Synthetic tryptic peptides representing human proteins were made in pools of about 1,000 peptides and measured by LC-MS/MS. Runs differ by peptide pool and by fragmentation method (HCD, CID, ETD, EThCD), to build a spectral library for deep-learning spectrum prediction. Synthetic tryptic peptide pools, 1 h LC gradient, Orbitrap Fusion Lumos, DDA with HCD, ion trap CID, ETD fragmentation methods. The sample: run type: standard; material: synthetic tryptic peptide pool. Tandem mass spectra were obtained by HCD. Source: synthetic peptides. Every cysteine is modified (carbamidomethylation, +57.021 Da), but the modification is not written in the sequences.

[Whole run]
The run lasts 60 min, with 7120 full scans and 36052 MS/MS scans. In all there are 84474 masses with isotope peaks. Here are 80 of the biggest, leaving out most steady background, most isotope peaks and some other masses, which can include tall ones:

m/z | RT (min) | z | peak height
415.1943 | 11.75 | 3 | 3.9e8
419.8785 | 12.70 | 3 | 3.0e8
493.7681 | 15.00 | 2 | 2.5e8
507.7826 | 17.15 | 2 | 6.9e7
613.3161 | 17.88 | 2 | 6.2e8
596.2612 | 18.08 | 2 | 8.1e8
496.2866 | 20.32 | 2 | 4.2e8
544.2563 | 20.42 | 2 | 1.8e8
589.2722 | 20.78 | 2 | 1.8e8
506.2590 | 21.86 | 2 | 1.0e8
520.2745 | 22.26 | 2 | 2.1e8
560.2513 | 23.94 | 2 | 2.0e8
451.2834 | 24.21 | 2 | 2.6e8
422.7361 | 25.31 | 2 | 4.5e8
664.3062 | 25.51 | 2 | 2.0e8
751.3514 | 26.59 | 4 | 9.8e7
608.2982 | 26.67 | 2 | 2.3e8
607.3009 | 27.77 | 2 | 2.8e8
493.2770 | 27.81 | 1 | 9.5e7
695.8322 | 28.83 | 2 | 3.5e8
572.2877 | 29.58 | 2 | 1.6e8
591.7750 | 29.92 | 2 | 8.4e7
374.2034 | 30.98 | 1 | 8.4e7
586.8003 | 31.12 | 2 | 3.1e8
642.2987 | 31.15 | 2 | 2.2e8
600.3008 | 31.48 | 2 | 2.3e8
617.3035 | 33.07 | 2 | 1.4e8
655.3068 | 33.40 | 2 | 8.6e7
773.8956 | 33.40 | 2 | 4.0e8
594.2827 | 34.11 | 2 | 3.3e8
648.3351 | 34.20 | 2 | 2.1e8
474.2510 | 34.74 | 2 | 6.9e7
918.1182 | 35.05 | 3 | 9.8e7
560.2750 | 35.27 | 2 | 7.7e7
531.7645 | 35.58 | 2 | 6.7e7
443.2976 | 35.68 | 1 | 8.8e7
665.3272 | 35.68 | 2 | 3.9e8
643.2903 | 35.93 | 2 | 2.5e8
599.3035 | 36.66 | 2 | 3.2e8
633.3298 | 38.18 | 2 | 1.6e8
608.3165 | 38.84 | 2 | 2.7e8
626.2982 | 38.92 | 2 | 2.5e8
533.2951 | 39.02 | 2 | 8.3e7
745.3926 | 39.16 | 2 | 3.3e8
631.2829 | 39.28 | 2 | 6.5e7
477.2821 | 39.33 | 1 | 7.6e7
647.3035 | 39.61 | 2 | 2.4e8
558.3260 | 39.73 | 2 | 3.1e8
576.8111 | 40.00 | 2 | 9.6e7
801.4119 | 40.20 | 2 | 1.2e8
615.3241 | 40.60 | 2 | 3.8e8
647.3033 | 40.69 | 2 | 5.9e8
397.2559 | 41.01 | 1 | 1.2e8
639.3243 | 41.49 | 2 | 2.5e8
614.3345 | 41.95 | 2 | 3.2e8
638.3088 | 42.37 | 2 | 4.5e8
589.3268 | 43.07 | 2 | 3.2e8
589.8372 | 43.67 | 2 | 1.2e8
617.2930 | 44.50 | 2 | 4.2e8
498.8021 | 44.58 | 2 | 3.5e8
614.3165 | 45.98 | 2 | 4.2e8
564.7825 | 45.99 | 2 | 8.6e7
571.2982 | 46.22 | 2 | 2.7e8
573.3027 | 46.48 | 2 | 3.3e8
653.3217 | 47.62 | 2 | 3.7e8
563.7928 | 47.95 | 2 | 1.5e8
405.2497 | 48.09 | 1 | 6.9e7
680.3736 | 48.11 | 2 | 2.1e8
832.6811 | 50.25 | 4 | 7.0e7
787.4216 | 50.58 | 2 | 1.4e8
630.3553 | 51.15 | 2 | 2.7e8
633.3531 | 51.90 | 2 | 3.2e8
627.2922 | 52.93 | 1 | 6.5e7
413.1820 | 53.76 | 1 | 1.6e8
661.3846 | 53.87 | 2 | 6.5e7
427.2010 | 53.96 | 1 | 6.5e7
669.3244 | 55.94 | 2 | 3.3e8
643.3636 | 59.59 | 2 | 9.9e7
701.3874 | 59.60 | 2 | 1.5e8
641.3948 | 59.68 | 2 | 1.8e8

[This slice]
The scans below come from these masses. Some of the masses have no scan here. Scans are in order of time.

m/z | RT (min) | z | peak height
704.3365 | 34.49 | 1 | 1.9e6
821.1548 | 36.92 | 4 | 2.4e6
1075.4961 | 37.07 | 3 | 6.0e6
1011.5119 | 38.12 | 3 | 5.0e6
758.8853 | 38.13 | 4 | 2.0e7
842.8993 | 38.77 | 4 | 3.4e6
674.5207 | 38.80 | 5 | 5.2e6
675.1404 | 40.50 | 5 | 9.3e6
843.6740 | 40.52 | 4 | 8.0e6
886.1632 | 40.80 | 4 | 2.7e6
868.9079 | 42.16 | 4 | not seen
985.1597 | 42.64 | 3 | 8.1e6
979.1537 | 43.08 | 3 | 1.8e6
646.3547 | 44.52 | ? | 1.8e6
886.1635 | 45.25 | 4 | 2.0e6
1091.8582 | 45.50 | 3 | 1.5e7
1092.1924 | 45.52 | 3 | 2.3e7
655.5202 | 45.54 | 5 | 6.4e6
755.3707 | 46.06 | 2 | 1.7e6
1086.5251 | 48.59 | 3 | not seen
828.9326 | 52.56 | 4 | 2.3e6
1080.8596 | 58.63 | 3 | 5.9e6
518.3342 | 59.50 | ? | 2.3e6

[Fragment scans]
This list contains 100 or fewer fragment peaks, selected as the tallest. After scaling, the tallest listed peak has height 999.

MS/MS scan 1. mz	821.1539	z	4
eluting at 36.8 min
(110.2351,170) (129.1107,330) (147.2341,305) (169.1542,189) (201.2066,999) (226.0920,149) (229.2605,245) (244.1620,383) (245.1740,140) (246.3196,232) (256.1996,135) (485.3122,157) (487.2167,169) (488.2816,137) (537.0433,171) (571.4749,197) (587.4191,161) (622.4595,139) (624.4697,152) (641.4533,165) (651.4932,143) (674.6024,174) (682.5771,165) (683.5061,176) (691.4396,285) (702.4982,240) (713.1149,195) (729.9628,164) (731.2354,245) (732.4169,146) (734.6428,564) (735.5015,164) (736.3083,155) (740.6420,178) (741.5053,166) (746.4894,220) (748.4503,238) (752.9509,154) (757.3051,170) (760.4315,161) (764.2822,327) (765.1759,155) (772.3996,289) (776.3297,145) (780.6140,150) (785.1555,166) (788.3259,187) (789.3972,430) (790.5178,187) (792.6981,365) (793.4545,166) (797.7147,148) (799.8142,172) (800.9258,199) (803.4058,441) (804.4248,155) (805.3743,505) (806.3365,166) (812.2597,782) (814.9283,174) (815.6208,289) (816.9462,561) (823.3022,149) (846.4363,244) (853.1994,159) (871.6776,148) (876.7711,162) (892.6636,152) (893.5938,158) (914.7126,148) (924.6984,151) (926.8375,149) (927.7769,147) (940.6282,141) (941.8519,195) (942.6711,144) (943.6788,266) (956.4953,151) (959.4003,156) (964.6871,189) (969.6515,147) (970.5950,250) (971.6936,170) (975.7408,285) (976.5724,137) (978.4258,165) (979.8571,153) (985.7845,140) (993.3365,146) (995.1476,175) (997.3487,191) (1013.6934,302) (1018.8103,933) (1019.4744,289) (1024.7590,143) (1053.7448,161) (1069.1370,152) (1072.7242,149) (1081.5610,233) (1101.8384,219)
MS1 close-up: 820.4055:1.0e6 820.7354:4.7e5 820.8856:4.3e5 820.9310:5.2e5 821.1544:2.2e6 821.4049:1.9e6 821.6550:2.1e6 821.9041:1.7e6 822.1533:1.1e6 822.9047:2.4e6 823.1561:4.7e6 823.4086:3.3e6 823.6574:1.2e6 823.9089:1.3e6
Possible identities:
1) GAQLN[Deamidated]GRDAGMPPLSPEKPALCAGCGGKISDR: less likely, 30%
2) GAQLNGRDAGMPPLSPEKPALCAGCGGKISDR picked at isotope +1: less likely, 10%
3) HHSDGSVSLSGHLQPPPVTTEQHGARYACR: less likely, 10%
4) GAQ[Deamidated]LNGRDAGMPPLSPEKPALCAGCGGKISDR: less likely, 5%
Matched peaks (first sequence): imm. R at 129.11, y7 at 732.42

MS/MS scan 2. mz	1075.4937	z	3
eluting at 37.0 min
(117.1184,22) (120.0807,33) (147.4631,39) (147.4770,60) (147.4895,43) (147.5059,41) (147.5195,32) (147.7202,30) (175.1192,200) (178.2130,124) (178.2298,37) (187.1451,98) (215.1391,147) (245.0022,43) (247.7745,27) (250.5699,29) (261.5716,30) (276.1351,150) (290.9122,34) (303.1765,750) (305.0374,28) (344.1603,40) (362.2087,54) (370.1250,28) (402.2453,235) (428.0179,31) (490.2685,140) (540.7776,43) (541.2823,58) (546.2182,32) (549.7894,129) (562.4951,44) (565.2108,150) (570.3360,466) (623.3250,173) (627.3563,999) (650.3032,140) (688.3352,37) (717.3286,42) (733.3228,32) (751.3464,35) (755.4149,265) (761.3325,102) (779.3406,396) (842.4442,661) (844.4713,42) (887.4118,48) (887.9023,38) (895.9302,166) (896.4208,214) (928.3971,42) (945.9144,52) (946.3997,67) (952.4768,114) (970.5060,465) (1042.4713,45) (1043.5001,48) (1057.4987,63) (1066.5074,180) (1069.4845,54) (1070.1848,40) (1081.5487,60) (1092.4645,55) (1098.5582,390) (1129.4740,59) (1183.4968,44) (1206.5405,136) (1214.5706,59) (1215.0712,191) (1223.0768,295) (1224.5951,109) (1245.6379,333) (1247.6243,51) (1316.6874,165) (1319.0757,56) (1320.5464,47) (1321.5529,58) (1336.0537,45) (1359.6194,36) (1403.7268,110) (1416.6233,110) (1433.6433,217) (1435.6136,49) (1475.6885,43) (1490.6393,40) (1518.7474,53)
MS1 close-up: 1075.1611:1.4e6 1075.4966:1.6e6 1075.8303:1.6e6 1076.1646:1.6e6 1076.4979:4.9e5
Possible identities:
1) TIFQCEPSENNLGSENSAFQQSQGPAVQR picked at isotope +1: more likely than not, 70%
2) TIFQCEPSENNLGSEN[Deamidated]SAFQQSQGPAVQR: less likely, 15%
Matched peaks (first sequence): y6 at 627.36, y2 at 303.18, y8 at 842.44, y5 at 570.34, y9 at 970.51, b6 at 779.34, y10 at 1098.56, y11 at 1245.64, y23++ at 1223.08, y7 at 755.41, y3 at 402.25, b12 at 1433.64, y17++ M+1 at 896.42, y1 at 175.12, y23-NH3++ M+1 at 1215.07, y20++ at 1066.51, y11++ at 623.33, y17++ at 895.93, y12 at 1316.69, int FQCE at 565.21, int FQ at 276.14, b2 at 215.14, b4 at 490.27, b5 at 650.30, y10++ at 549.79, y18++ at 952.48, b12-NH3 at 1416.62, y13 at 1403.73, b6-H2O at 761.33, a2 at 187.15, b8-NH3 at 946.40, y20-H2O++ at 1057.50, y10-NH3 at 1081.55, y23-NH3++ at 1214.57, y10-NH3++ at 541.28, b11 M+1 at 1321.55, b9 at 1092.46, precursor-NH3+++ at 1069.48, b3 at 362.21, y17-NH3++ at 887.41, b11 at 1320.55, y10-H2O++ at 540.78, b13 at 1490.64, int QQS at 344.16, y17-NH3++ M+1 at 887.90, a6 at 751.35, imm. F at 120.08

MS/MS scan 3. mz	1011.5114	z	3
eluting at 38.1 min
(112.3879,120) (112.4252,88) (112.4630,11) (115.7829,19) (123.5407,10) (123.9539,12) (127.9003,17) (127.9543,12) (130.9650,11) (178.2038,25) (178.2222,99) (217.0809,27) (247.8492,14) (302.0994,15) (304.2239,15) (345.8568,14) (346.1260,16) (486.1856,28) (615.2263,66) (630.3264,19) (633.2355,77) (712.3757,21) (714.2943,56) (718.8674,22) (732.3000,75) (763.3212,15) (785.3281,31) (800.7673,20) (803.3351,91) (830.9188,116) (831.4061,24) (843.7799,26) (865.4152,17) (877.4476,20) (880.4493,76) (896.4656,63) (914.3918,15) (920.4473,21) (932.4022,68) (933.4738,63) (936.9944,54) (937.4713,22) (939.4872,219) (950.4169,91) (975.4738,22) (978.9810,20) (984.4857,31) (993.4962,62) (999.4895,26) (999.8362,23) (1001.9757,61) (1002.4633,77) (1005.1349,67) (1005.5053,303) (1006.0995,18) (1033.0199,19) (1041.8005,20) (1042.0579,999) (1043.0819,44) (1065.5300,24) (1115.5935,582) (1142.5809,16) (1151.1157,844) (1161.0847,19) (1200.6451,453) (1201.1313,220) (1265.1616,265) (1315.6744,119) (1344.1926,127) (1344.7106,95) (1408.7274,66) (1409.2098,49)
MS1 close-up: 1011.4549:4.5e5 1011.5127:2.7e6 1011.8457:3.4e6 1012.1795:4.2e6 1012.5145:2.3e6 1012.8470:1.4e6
Possible identities:
1) TDEGTEVAFPLLVSHRSQPQQPSQPQR: almost certain, 99%
Matched peaks: y18++ at 1042.06, y20++ at 1151.12, y19++ at 1115.59, y21++ at 1200.65, precursor-H2O+++ at 1005.51, y22++ at 1265.16, y21++ M+1 at 1201.13, y25+++ at 939.49, y24++ at 1344.19, y23++ at 1315.67, y14++ at 830.92, y24++ M+1 at 1344.71, b8 at 803.34, b9 at 950.42, b6 at 633.24, y15++ at 880.45, b7 at 732.30, b9-H2O at 932.40, y25++ at 1408.73, b6-H2O at 615.23, y24+++ at 896.47, b7-H2O at 714.29, y16++ at 936.99, y25++ M+1 at 1409.21, b18++ at 984.49, b8-H2O at 785.33, b5-H2O at 486.19, b2 at 217.08, y9 at 1065.53, y12++ at 718.87, b18-H2O++ at 975.47, y6 at 712.38, b17++ at 920.45, b21++ at 1161.08, b19++ at 1033.02, b3 at 346.13, int DEG at 302.10

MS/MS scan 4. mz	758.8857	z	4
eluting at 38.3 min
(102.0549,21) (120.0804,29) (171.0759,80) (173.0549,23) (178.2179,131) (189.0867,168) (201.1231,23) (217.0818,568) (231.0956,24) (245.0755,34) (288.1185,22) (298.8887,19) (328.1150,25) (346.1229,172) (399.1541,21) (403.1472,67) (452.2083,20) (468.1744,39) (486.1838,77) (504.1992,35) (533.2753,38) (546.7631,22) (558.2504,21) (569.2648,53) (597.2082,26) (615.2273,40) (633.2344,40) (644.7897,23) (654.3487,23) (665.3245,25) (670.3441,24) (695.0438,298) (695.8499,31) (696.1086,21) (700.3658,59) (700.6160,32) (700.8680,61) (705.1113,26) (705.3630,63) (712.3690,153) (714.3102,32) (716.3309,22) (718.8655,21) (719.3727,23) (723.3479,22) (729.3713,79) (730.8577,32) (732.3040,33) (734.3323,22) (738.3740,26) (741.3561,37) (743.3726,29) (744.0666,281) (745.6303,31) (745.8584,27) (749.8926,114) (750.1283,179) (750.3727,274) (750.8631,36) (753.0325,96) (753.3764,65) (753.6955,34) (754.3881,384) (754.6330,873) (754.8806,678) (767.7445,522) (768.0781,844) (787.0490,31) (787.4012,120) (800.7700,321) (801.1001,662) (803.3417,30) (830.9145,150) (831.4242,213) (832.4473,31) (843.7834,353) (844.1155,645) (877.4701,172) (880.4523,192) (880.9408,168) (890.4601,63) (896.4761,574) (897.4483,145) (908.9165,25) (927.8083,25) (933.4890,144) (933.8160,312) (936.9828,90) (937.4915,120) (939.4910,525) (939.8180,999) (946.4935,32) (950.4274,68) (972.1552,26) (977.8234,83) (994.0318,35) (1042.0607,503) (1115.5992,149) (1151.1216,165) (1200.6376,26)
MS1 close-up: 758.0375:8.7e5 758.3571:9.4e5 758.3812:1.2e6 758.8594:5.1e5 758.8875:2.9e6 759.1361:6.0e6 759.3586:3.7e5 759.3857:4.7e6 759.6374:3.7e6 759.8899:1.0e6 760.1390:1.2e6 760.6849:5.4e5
The same neutral mass as scan 3, in a different charge state and at about the same time. Recurring here: that scan's y15++, y16++, y18++, y19++, y20++, y21++, y24+++ and y25+++.
Possible identities:
1) TDEGTEVAFPLLVSHRSQPQQPSQPQR: almost certain, 99%
Matched peaks: y25+++ M+1 at 939.82, precursor-NH3++++ at 754.63, y20+++ M+1 at 768.08, precursor-NH3++++ M+1 at 754.88, y21+++ M+1 at 801.10, y22+++ M+1 at 844.12, y24+++ at 896.48, b2 at 217.08, y25+++ at 939.49, y20+++ at 767.74, y18++ at 1042.06, precursor-H2O++++ at 754.39, y22+++ at 843.78, y21+++ at 800.77, y18+++ at 695.04, y19+++ at 744.07, y14++ M+1 at 831.42, y15++ at 880.45, b3 at 346.12, y23+++ at 877.47, a2 at 189.09, y15++ M+1 at 880.94, y20++ at 1151.12, y6 at 712.37, y14++ at 830.91, y19++ at 1115.60, y13++ at 787.40, y16++ M+1 at 937.49, y16++ at 936.98, y26+++ at 977.82, b5-H2O at 486.18, b9 at 950.43, b4 at 403.15, b6-H2O at 615.23, b6 at 633.23, y9++ at 533.28, b5 at 504.20, int DE at 245.08, b7 at 732.30, b8 at 803.34, imm. F at 120.08, y21++ at 1200.64, b3-H2O at 328.12, int TE at 231.10, y12++ M+1 at 719.37, int EGT at 288.12, y12++ at 718.87, imm. E at 102.05

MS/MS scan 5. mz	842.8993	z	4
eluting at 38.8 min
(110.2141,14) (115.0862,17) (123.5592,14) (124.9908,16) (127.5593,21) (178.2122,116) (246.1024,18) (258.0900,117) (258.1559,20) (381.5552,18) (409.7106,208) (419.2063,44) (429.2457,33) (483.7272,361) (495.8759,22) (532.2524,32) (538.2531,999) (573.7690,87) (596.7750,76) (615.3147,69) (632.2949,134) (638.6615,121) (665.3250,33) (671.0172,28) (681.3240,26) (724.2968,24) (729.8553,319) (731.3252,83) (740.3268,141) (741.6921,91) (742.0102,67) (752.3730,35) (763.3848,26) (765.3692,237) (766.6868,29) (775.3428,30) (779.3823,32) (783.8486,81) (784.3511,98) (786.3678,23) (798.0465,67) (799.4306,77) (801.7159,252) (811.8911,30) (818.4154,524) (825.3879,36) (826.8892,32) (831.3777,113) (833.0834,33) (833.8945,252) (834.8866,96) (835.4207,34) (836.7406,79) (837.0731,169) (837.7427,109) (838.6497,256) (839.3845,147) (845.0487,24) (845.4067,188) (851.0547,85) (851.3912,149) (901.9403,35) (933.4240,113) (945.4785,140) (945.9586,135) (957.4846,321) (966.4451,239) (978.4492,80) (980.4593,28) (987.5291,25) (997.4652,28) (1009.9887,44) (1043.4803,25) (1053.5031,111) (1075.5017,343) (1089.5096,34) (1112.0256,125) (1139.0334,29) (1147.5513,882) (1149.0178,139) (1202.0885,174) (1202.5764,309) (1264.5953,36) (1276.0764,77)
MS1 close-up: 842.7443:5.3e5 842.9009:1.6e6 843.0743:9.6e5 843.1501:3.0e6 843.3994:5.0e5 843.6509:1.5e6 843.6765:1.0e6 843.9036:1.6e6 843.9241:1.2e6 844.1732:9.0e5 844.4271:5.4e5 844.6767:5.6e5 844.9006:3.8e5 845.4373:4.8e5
Possible identities:
1) HSQHSFLEPEASESIWKTGAAPCPAEQAFR: almost certain, 99%
Matched peaks: y9++ at 538.25, b21++ at 1147.55, y7 at 818.42, b8++ at 483.73, y9 at 1075.50, y22++ M+1 at 1202.58, precursor-NH3++++ at 838.65, y22+++ at 801.72, b8 at 966.45, b21+++ at 765.37, y7++ at 409.71, y15++ at 845.41, y22++ at 1202.09, b23+++ M+1 at 851.39, b13++ at 740.33, y17++ at 945.48, b11++ at 632.29, b20++ at 1112.03, int PC at 258.09, b15-H2O++ at 831.38, b16++ at 933.42, y19++ at 1053.50, b14++ M+1 at 784.35, b20+++ at 741.69, y10++ at 573.77, b23+++ at 851.05, b13-H2O++ at 731.33, b14++ at 783.85, y8 at 978.45, b23++ at 1276.08, b10++ at 596.78, b7++ at 419.21, y18++ at 1009.99, y16++ at 901.94, y14++ at 752.37, b17+++ at 665.33, b9++ at 532.25, b14-NH3++ at 775.34, b21-NH3++ at 1139.03, b17++ at 997.47, b6 at 724.30

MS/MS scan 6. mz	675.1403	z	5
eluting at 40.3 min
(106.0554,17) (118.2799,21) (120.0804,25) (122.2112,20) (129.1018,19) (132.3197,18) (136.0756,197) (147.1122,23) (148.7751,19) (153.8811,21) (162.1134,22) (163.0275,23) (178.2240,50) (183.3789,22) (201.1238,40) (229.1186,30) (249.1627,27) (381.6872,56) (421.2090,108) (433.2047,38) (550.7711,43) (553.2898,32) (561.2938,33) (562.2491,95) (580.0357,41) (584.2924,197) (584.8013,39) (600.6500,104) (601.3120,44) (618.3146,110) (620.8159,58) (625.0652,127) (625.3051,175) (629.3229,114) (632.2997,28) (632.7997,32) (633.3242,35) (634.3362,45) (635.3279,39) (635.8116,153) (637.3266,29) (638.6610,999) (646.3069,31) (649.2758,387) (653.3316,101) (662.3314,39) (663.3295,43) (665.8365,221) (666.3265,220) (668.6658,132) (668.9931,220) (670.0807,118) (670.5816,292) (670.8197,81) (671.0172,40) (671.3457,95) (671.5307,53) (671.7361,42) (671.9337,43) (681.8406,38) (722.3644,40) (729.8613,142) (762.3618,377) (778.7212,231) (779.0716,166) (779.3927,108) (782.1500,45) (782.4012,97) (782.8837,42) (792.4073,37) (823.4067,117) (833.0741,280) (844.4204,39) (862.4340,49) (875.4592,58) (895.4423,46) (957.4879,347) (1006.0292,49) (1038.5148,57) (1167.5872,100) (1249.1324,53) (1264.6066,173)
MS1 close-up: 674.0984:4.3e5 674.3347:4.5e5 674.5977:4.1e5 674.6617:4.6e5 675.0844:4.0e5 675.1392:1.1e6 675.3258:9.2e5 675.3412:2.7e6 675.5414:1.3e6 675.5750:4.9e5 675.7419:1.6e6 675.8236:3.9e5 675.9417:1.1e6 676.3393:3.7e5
Possible identities:
1) MHVPAPKLALPGHAESYNPPPEYLLSEEER: highly likely, 90%
Matched peaks: b18+++ at 638.66, y5 at 649.28, y6 at 762.36, b18++ at 957.49, b23+++ at 833.07, b22+++ at 778.72, imm. Y at 136.08, y9++ at 584.29, y10 at 1264.61, y12++ at 729.86, int PPPE at 421.21, b17+++ at 600.65, y9 at 1167.59, y4 at 562.25, b19+++ M+1 at 671.35, y7 at 875.46, y8 at 1038.51, y6++ at 381.69, precursor-H2O^5 at 671.53, b23++ at 1249.13, b19++ at 1006.03, precursor-NH3^5 M+1 at 671.93, precursor-NH3^5 at 671.74, b19+++ at 671.02, int LS at 201.12, y9++ M+1 at 584.80, y3 at 433.20, b6 at 633.32, y10++ at 632.80

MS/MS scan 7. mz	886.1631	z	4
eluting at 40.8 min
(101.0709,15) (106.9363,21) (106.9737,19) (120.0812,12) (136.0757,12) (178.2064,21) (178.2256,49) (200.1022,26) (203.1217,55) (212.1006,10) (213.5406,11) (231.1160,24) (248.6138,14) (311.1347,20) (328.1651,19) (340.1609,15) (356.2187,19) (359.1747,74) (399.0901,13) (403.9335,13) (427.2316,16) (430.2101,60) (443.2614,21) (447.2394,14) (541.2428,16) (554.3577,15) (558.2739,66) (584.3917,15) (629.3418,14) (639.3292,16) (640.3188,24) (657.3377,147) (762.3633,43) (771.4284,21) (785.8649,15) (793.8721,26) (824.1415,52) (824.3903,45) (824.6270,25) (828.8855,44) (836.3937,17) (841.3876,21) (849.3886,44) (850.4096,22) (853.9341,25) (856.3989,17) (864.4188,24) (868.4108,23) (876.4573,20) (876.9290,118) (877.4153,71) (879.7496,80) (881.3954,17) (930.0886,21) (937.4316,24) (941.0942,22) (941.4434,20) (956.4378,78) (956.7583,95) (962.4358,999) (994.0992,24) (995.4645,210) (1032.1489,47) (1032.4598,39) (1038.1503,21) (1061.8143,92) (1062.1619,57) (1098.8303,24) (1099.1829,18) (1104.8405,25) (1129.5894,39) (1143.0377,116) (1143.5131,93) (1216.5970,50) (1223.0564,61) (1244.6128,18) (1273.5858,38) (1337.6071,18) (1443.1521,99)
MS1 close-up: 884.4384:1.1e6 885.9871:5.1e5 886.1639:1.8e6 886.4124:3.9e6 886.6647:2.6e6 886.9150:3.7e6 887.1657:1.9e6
Possible identities:
1) MVQAQVPNQTCPNTVWKIDDLM[Oxidation]DWHQENK: highly likely, 95%
Matched peaks: y23+++ at 962.44, y24+++ at 995.46, b6 at 657.34, y18++ at 1143.04, y23++ at 1443.15, y26+++ at 1061.81, y7 at 956.44, b3 at 359.17, b5 at 558.27, y19++ at 1223.06, b4 at 430.21, y26+++ M+1 at 1062.16, a2 at 203.12, y20+++ at 849.39, y18+++ at 762.36, y20++ at 1273.59, int QA at 200.10, b6-NH3 at 640.32, y14++ at 937.43, b2 at 231.12, b8-H2O at 850.41, y6 at 841.39, y25+++ at 1038.15, y22+++ at 930.09, y5++ at 328.17, y21++ at 1337.61, b6-H2O at 639.33, b5-NH3 at 541.24, int VQAQ at 427.23, imm. Q at 101.07, int PNQ at 340.16, a6 at 629.34, int PN at 212.10

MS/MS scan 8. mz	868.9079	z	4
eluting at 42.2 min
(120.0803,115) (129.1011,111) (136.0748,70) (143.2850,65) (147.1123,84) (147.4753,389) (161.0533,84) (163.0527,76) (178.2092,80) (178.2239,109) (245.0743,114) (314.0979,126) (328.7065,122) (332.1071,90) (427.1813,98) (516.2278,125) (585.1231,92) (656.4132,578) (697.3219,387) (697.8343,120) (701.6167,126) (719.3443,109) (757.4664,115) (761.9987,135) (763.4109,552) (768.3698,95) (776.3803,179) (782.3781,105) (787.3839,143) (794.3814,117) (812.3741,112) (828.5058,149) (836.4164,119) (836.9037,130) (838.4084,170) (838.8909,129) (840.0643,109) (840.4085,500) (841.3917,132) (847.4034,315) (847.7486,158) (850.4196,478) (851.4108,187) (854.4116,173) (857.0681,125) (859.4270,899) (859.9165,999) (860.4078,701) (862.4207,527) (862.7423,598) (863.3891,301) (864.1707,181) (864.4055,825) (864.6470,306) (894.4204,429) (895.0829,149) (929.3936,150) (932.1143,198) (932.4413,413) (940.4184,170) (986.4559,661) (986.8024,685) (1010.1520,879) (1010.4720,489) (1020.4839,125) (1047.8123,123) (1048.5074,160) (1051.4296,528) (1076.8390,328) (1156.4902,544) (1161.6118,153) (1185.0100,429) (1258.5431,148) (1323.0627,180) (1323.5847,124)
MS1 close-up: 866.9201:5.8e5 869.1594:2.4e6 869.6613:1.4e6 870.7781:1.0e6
Possible identities:
1) DESLAYIYHCQNHYFCPIGFEATPVKANK: almost certain, 99%
Matched peaks: y25+++ at 1010.15, precursor-H2O++++ at 864.41, y24+++ M+1 at 986.80, y24+++ at 986.46, y6 at 656.41, b18++ at 1156.49, b16++ at 1051.43, y25+++ M+1 at 1010.47, b19++ at 1185.01, y22+++ at 894.42, y23+++ M+1 at 932.44, y27+++ at 1076.84, precursor-NH3++++ at 864.65, y23+++ at 932.11, b21++ at 1323.06, y11 at 1161.61, y8 at 828.51, b20++ at 1258.54, b3-H2O at 314.10, b5 at 516.23, b21++ M+1 at 1323.58, b26+++ at 1047.81, y6++ at 328.71, y20+++ at 794.38, y7 at 757.47, imm. F at 120.08, b2 at 245.07, y1-H2O at 129.10, y21+++ at 840.06, b4-H2O at 427.18, b3 at 332.11, y1 at 147.11, imm. Y at 136.07

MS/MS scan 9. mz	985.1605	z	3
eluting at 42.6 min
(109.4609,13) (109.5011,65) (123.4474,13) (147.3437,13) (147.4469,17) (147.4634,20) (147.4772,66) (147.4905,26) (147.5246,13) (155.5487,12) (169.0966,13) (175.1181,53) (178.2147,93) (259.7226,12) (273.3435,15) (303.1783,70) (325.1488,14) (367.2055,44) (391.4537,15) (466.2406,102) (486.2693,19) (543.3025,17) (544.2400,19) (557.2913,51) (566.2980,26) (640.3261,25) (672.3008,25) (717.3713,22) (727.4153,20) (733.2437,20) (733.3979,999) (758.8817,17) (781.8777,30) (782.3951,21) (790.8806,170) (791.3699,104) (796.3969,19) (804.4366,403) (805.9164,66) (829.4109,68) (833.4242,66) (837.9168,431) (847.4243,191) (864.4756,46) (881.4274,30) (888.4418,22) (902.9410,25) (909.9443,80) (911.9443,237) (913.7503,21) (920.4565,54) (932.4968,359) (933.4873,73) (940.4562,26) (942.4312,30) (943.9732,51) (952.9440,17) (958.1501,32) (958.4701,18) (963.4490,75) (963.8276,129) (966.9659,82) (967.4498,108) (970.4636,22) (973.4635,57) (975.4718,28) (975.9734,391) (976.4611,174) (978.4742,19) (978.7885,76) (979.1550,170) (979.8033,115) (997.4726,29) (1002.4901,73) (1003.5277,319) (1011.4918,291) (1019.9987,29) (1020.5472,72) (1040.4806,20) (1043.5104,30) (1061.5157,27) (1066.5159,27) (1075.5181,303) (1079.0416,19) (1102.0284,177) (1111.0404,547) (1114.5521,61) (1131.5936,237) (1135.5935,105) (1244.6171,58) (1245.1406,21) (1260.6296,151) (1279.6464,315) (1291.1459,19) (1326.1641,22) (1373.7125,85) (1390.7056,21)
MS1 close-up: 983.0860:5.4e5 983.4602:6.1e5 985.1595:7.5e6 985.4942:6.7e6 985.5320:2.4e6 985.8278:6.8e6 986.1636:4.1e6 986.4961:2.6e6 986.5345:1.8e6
Possible identities:
1) APGFLQLHGVDGSPGM[Oxidation]LEQAQAPGLYQR: almost certain, 99%
Matched peaks: y6 at 733.40, b22++ at 1111.04, y15++ at 837.92, y7 at 804.44, b19++ at 975.97, y8 at 932.50, y9 at 1003.53, b13 at 1279.65, b21++ at 1075.52, b20++ at 1011.49, y10 at 1131.59, b18++ at 911.94, b17++ at 847.42, b22-H2O++ at 1102.03, b19++ M+1 at 976.46, precursor-H2O+++ at 979.16, b16++ at 790.88, y11 at 1260.63, precursor-CH4SO+++ at 963.83, y18++ at 967.45, b11 at 1135.59, b16++ M+1 at 791.37, y3 at 466.24, y12 at 1373.71, b19-H2O++ at 966.97, y17++ at 909.94, y8 M+1 at 933.49, b20-H2O++ at 1002.49, y2 at 303.18, y15-NH3++ at 829.41, y15-CH4SO++ at 805.92, y10-NH3 at 1114.55, b25++ at 1244.62, y1 at 175.12, b8 at 864.48, y6++ at 367.21, y16++ at 881.43, b16-H2O++ at 781.88, b21-H2O++ at 1066.52, y10++ at 566.30, b18-H2O++ at 902.94, int PGM[Oxidation]LEQ at 672.30, b13++ at 640.33, b26++ at 1326.16, b15++ at 717.37, b7 at 727.42, b5 at 486.27, y24++ at 1291.15, int PGM[Oxidation]LE at 544.24, b2 at 169.10

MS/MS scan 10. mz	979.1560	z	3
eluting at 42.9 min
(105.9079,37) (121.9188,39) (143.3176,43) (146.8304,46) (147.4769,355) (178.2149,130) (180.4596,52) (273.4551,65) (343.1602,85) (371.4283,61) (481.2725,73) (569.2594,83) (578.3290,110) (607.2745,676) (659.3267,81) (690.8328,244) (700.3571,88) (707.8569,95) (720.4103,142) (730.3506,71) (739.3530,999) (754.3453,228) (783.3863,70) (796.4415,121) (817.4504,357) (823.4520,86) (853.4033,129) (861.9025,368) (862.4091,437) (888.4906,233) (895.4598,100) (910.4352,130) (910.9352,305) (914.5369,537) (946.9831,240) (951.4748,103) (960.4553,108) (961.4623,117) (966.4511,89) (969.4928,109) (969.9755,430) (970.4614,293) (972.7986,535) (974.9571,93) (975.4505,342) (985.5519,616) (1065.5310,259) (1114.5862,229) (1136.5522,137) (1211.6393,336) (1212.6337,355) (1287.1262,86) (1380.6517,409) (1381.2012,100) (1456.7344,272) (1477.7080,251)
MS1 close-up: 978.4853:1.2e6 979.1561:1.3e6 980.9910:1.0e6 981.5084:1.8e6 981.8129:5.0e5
Possible identities: no confident match

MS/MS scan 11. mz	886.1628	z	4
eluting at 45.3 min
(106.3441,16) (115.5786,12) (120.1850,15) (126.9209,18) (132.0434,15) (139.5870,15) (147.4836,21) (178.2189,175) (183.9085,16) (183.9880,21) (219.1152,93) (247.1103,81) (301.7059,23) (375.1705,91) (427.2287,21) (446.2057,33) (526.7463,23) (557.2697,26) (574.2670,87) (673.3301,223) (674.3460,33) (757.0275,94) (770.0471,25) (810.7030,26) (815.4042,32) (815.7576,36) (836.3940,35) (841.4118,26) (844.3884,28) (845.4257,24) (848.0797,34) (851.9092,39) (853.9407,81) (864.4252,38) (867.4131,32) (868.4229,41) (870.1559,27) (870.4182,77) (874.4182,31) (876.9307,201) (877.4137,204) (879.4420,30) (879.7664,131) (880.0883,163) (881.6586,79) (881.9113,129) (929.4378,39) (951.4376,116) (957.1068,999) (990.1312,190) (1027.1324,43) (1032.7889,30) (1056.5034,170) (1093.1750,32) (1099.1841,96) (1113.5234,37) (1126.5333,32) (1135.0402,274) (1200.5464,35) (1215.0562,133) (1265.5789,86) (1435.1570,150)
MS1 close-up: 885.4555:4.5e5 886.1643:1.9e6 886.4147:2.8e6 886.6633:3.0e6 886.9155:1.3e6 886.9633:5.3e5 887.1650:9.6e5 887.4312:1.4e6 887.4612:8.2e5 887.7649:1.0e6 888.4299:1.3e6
Possible identities:
1) M[Oxidation]VQAQVPNQTCPNTVWKIDDLMDWHQENK: almost certain, 99%
Matched peaks: y23+++ at 957.11, y18++ at 1135.04, b6 at 673.33, y24+++ at 990.13, y23++ at 1435.16, y19++ at 1215.06, precursor-NH3++++ at 881.91, y27+++ at 1099.18, y18+++ at 757.03, b3 at 375.17, b5 at 574.27, y20++ at 1265.58, b2 at 247.11, precursor-H2O++++ at 881.66, precursor-CH4SO++++ M+1 at 870.42, y14++ at 929.44, b10 at 1113.52, y13++ at 836.39, y9 at 1200.55, b4 at 446.21, y18-NH3++ at 1126.53, b8-NH3 at 867.41, precursor-CH4SO++++ at 870.16, int VQAQ at 427.23

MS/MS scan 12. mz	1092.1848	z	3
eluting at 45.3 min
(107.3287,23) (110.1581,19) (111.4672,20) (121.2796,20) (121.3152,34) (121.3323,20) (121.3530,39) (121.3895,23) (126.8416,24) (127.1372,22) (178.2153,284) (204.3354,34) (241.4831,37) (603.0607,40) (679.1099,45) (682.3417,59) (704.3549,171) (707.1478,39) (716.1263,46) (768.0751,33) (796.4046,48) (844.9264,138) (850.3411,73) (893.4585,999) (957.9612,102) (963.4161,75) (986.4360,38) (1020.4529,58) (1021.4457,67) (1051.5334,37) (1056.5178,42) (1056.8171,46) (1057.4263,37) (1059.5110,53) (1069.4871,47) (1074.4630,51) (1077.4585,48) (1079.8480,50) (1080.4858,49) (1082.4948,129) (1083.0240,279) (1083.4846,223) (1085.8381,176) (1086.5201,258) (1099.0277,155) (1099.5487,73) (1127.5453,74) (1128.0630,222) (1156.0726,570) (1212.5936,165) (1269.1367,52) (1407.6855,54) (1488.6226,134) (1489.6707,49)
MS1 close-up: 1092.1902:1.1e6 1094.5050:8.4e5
Possible identities:
1) ETTEEM[Oxidation]LLGGPGQEPPPSPSLDDYVRSISR picked at isotope +1: highly likely, 90%
Matched peaks: y16++ at 893.46, y22++ at 1156.07, y21++ M+1 at 1128.06, precursor-H2O+++ at 1085.84, y12++ at 704.35, y23++ at 1212.59, y20++ at 1099.03, y15++ at 844.93, b14 at 1488.62, y17++ at 957.96, b8 at 963.42, y21++ at 1127.55, b7 at 850.34, b9 M+1 at 1021.45, b9 at 1020.45, y12 at 1407.69, y24++ at 1269.14, y14++ at 796.40, b10 at 1077.46

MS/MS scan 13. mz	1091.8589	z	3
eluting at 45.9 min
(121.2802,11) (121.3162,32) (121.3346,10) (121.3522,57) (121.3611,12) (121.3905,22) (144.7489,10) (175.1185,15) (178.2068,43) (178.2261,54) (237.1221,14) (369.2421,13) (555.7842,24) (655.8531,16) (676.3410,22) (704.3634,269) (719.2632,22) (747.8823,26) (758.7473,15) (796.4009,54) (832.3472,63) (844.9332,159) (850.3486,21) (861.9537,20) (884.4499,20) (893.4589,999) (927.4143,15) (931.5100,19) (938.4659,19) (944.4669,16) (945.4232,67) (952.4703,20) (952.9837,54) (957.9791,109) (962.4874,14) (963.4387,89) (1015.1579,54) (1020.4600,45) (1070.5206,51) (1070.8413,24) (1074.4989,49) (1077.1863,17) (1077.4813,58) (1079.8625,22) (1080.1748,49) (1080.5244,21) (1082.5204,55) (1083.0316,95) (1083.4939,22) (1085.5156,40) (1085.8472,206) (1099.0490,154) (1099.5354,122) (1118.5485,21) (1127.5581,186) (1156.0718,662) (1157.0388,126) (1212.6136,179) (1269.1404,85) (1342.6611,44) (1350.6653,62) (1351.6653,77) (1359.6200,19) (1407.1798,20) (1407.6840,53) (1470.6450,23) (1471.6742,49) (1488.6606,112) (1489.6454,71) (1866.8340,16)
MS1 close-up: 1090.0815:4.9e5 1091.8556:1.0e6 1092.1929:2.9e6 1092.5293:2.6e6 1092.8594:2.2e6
Possible identities:
1) ETTEEM[Oxidation]LLGGPGQEPPPSPSLDDYVRSISR: almost certain, 99%
Matched peaks: y16++ at 893.46, y22++ at 1156.07, y12++ at 704.36, precursor-H2O+++ at 1085.85, y21++ at 1127.56, y23++ at 1212.61, y15++ at 844.93, y20++ at 1099.05, y20++ M+1 at 1099.54, b14 at 1488.66, y17++ at 957.98, b8 at 963.44, y24++ at 1269.14, b14 M+1 at 1489.65, b8-H2O at 945.42, b7-H2O at 832.35, b10 at 1077.48, y14++ at 796.40, y28+++ at 1015.16, y12 at 1407.68, precursor-CH4SO+++ at 1070.52, y27++ at 1471.67, b9 at 1020.46, y25++ at 1342.66, y13++ at 747.88, precursor-CH4SO+++ M+1 at 1070.84, y9++ at 555.78, b14-H2O at 1470.65, b6-H2O at 719.26, b7 at 850.35, y21-H2O++ at 1118.55, y26++ at 1407.18, y16-H2O++ at 884.45, b13 at 1359.62, b18 at 1866.83, y11++ at 655.85, y1 at 175.12

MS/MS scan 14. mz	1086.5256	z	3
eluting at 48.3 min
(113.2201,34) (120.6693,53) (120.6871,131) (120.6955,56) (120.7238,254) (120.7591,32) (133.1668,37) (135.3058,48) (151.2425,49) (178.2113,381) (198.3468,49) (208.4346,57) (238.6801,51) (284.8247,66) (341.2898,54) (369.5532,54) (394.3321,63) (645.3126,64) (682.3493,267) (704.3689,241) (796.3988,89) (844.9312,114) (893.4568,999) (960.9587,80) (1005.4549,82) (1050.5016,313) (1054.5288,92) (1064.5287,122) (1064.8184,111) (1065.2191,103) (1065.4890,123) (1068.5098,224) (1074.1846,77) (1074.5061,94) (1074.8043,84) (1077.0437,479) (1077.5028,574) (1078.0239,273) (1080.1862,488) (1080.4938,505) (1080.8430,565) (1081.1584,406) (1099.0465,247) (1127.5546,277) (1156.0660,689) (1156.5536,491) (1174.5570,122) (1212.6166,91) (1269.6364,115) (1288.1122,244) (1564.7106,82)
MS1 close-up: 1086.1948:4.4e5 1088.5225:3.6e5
Compared with scan 13, this peptide measures about 16.00 Da lighter. Shared peaks include scan 13's y12++, y14++, y15++, y16++, y20++, y21++, y22++ and y23++.
Possible identities:
1) ETTEEMLLGGPGQEPPPSPSLDDYVRSISR: highly likely, 90%
Matched peaks: y16++ at 893.46, y22++ at 1156.07, precursor-NH3+++ at 1080.84, precursor-H2O+++ at 1080.49, y22++ M+1 at 1156.55, y19++ at 1050.50, y21++ at 1127.55, y20++ at 1099.05, y12++ at 704.37, y15++ at 844.93, y23++ at 1212.62, y14++ at 796.40

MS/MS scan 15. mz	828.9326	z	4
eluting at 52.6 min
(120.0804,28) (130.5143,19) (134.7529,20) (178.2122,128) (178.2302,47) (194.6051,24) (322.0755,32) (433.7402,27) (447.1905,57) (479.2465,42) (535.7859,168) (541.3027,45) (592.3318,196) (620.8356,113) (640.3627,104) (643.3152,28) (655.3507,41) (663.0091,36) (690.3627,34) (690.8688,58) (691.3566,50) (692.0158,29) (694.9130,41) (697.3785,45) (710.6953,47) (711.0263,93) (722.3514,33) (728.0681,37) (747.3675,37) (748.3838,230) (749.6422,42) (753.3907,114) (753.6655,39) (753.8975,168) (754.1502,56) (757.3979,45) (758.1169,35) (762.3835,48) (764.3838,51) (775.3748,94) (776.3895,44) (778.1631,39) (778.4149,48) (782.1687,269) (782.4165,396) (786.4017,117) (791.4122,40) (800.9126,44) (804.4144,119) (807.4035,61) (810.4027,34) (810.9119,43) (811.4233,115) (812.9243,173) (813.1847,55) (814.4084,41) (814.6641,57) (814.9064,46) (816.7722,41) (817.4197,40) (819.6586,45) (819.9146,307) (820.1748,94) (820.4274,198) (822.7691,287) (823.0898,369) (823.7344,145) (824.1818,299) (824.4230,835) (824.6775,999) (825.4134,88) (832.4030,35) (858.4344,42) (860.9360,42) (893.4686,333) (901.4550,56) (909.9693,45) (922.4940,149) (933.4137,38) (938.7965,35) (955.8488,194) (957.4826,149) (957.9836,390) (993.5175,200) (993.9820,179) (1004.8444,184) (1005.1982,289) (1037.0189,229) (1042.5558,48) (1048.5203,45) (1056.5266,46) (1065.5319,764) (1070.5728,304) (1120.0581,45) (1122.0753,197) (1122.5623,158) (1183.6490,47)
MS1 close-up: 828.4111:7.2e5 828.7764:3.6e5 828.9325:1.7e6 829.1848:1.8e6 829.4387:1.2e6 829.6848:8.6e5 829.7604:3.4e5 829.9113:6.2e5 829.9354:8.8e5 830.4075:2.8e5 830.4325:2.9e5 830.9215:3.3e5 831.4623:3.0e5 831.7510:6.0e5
Possible identities: not identified

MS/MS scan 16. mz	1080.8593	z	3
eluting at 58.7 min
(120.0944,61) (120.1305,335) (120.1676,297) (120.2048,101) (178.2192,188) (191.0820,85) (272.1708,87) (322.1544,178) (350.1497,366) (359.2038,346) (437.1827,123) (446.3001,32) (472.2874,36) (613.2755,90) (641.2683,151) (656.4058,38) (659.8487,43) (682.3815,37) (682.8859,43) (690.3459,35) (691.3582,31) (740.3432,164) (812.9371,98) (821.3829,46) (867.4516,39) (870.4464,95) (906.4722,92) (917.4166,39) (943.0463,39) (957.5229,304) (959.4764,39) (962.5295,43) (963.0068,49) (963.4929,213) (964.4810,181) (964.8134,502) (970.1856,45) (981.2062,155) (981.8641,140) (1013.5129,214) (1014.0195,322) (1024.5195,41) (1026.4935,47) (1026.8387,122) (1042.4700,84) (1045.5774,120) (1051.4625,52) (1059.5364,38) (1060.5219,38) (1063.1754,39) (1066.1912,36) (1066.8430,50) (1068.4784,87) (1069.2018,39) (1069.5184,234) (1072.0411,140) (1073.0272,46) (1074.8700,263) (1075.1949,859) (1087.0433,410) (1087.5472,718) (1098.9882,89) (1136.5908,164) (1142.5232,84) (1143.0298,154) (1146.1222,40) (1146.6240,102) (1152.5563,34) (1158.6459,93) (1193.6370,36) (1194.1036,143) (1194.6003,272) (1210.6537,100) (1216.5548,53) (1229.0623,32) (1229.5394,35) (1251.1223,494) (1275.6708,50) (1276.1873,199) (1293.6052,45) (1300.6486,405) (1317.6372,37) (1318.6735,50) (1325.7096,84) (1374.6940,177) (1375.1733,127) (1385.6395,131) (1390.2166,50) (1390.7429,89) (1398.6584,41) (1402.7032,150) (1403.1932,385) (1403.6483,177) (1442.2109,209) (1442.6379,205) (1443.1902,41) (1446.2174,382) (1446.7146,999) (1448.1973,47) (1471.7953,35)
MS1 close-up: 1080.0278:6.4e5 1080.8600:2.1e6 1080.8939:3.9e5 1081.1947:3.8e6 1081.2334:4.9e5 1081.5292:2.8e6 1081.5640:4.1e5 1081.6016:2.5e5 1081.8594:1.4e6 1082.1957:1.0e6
Possible identities:
1) YWSGFVNDVFTNADNFGIHVPADLDVTVK: almost certain, 99%
Matched peaks: y27++ M+1 at 1446.71, precursor-NH3+++ at 1075.19, y20++ M+1 at 1087.55, y27+++ M+1 at 964.81, y23++ at 1251.12, y20++ at 1087.04, y24++ at 1300.65, y26++ M+1 at 1403.19, y27++ at 1446.22, b2 at 350.15, y19++ M+1 at 1014.02, y9 at 957.52, y22++ M+1 at 1194.60, precursor-H2O+++ at 1074.87, y19++ at 1013.51, y27+++ at 964.48, a2 at 322.15, y21++ at 1136.59, b6 at 740.34, b20++ M+1 at 1143.03, b5 at 641.27, y26++ at 1402.70, y22++ at 1194.10, b3 at 437.18, y28+++ M+1 at 1026.84, y15++ at 812.94, y16++ at 870.45, a5 at 613.28, b9 at 1068.48, b20++ at 1142.52, b9-NH3 at 1051.46, y18++ at 963.01, y28+++ at 1026.49, y13++ M+1 at 682.89, y6-H2O at 656.41, y13++ at 682.38, y11 at 1193.64, y4 at 446.30

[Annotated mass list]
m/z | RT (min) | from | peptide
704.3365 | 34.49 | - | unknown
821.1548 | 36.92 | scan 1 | GAQLN[Deamidated]GRDAGMPPLSPEKPALCAGCGGKISDR (only a guess)
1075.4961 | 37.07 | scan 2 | TIFQCEPSENNLGSENSAFQQSQGPAVQR picked at isotope +1 (uncertain)
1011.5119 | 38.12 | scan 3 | TDEGTEVAFPLLVSHRSQPQQPSQPQR
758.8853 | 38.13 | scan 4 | TDEGTEVAFPLLVSHRSQPQQPSQPQR
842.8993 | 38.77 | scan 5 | HSQHSFLEPEASESIWKTGAAPCPAEQAFR
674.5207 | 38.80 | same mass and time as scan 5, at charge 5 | HSQHSFLEPEASESIWKTGAAPCPAEQAFR
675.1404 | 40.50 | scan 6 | MHVPAPKLALPGHAESYNPPPEYLLSEEER
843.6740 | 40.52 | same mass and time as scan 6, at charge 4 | MHVPAPKLALPGHAESYNPPPEYLLSEEER
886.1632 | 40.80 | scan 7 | MVQAQVPNQTCPNTVWKIDDLM[Oxidation]DWHQENK
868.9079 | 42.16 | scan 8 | DESLAYIYHCQNHYFCPIGFEATPVKANK
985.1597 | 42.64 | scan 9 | APGFLQLHGVDGSPGM[Oxidation]LEQAQAPGLYQR
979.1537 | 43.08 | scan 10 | unknown
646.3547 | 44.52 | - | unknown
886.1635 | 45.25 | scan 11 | M[Oxidation]VQAQVPNQTCPNTVWKIDDLMDWHQENK
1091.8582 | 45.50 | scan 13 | ETTEEM[Oxidation]LLGGPGQEPPPSPSLDDYVRSISR
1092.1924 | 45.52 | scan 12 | ETTEEM[Oxidation]LLGGPGQEPPPSPSLDDYVRSISR picked at isotope +1
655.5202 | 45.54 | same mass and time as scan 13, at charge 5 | ETTEEM[Oxidation]LLGGPGQEPPPSPSLDDYVRSISR
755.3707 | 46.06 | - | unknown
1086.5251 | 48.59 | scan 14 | ETTEEMLLGGPGQEPPPSPSLDDYVRSISR
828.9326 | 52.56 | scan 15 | unknown
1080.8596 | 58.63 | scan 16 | YWSGFVNDVFTNADNFGIHVPADLDVTVK
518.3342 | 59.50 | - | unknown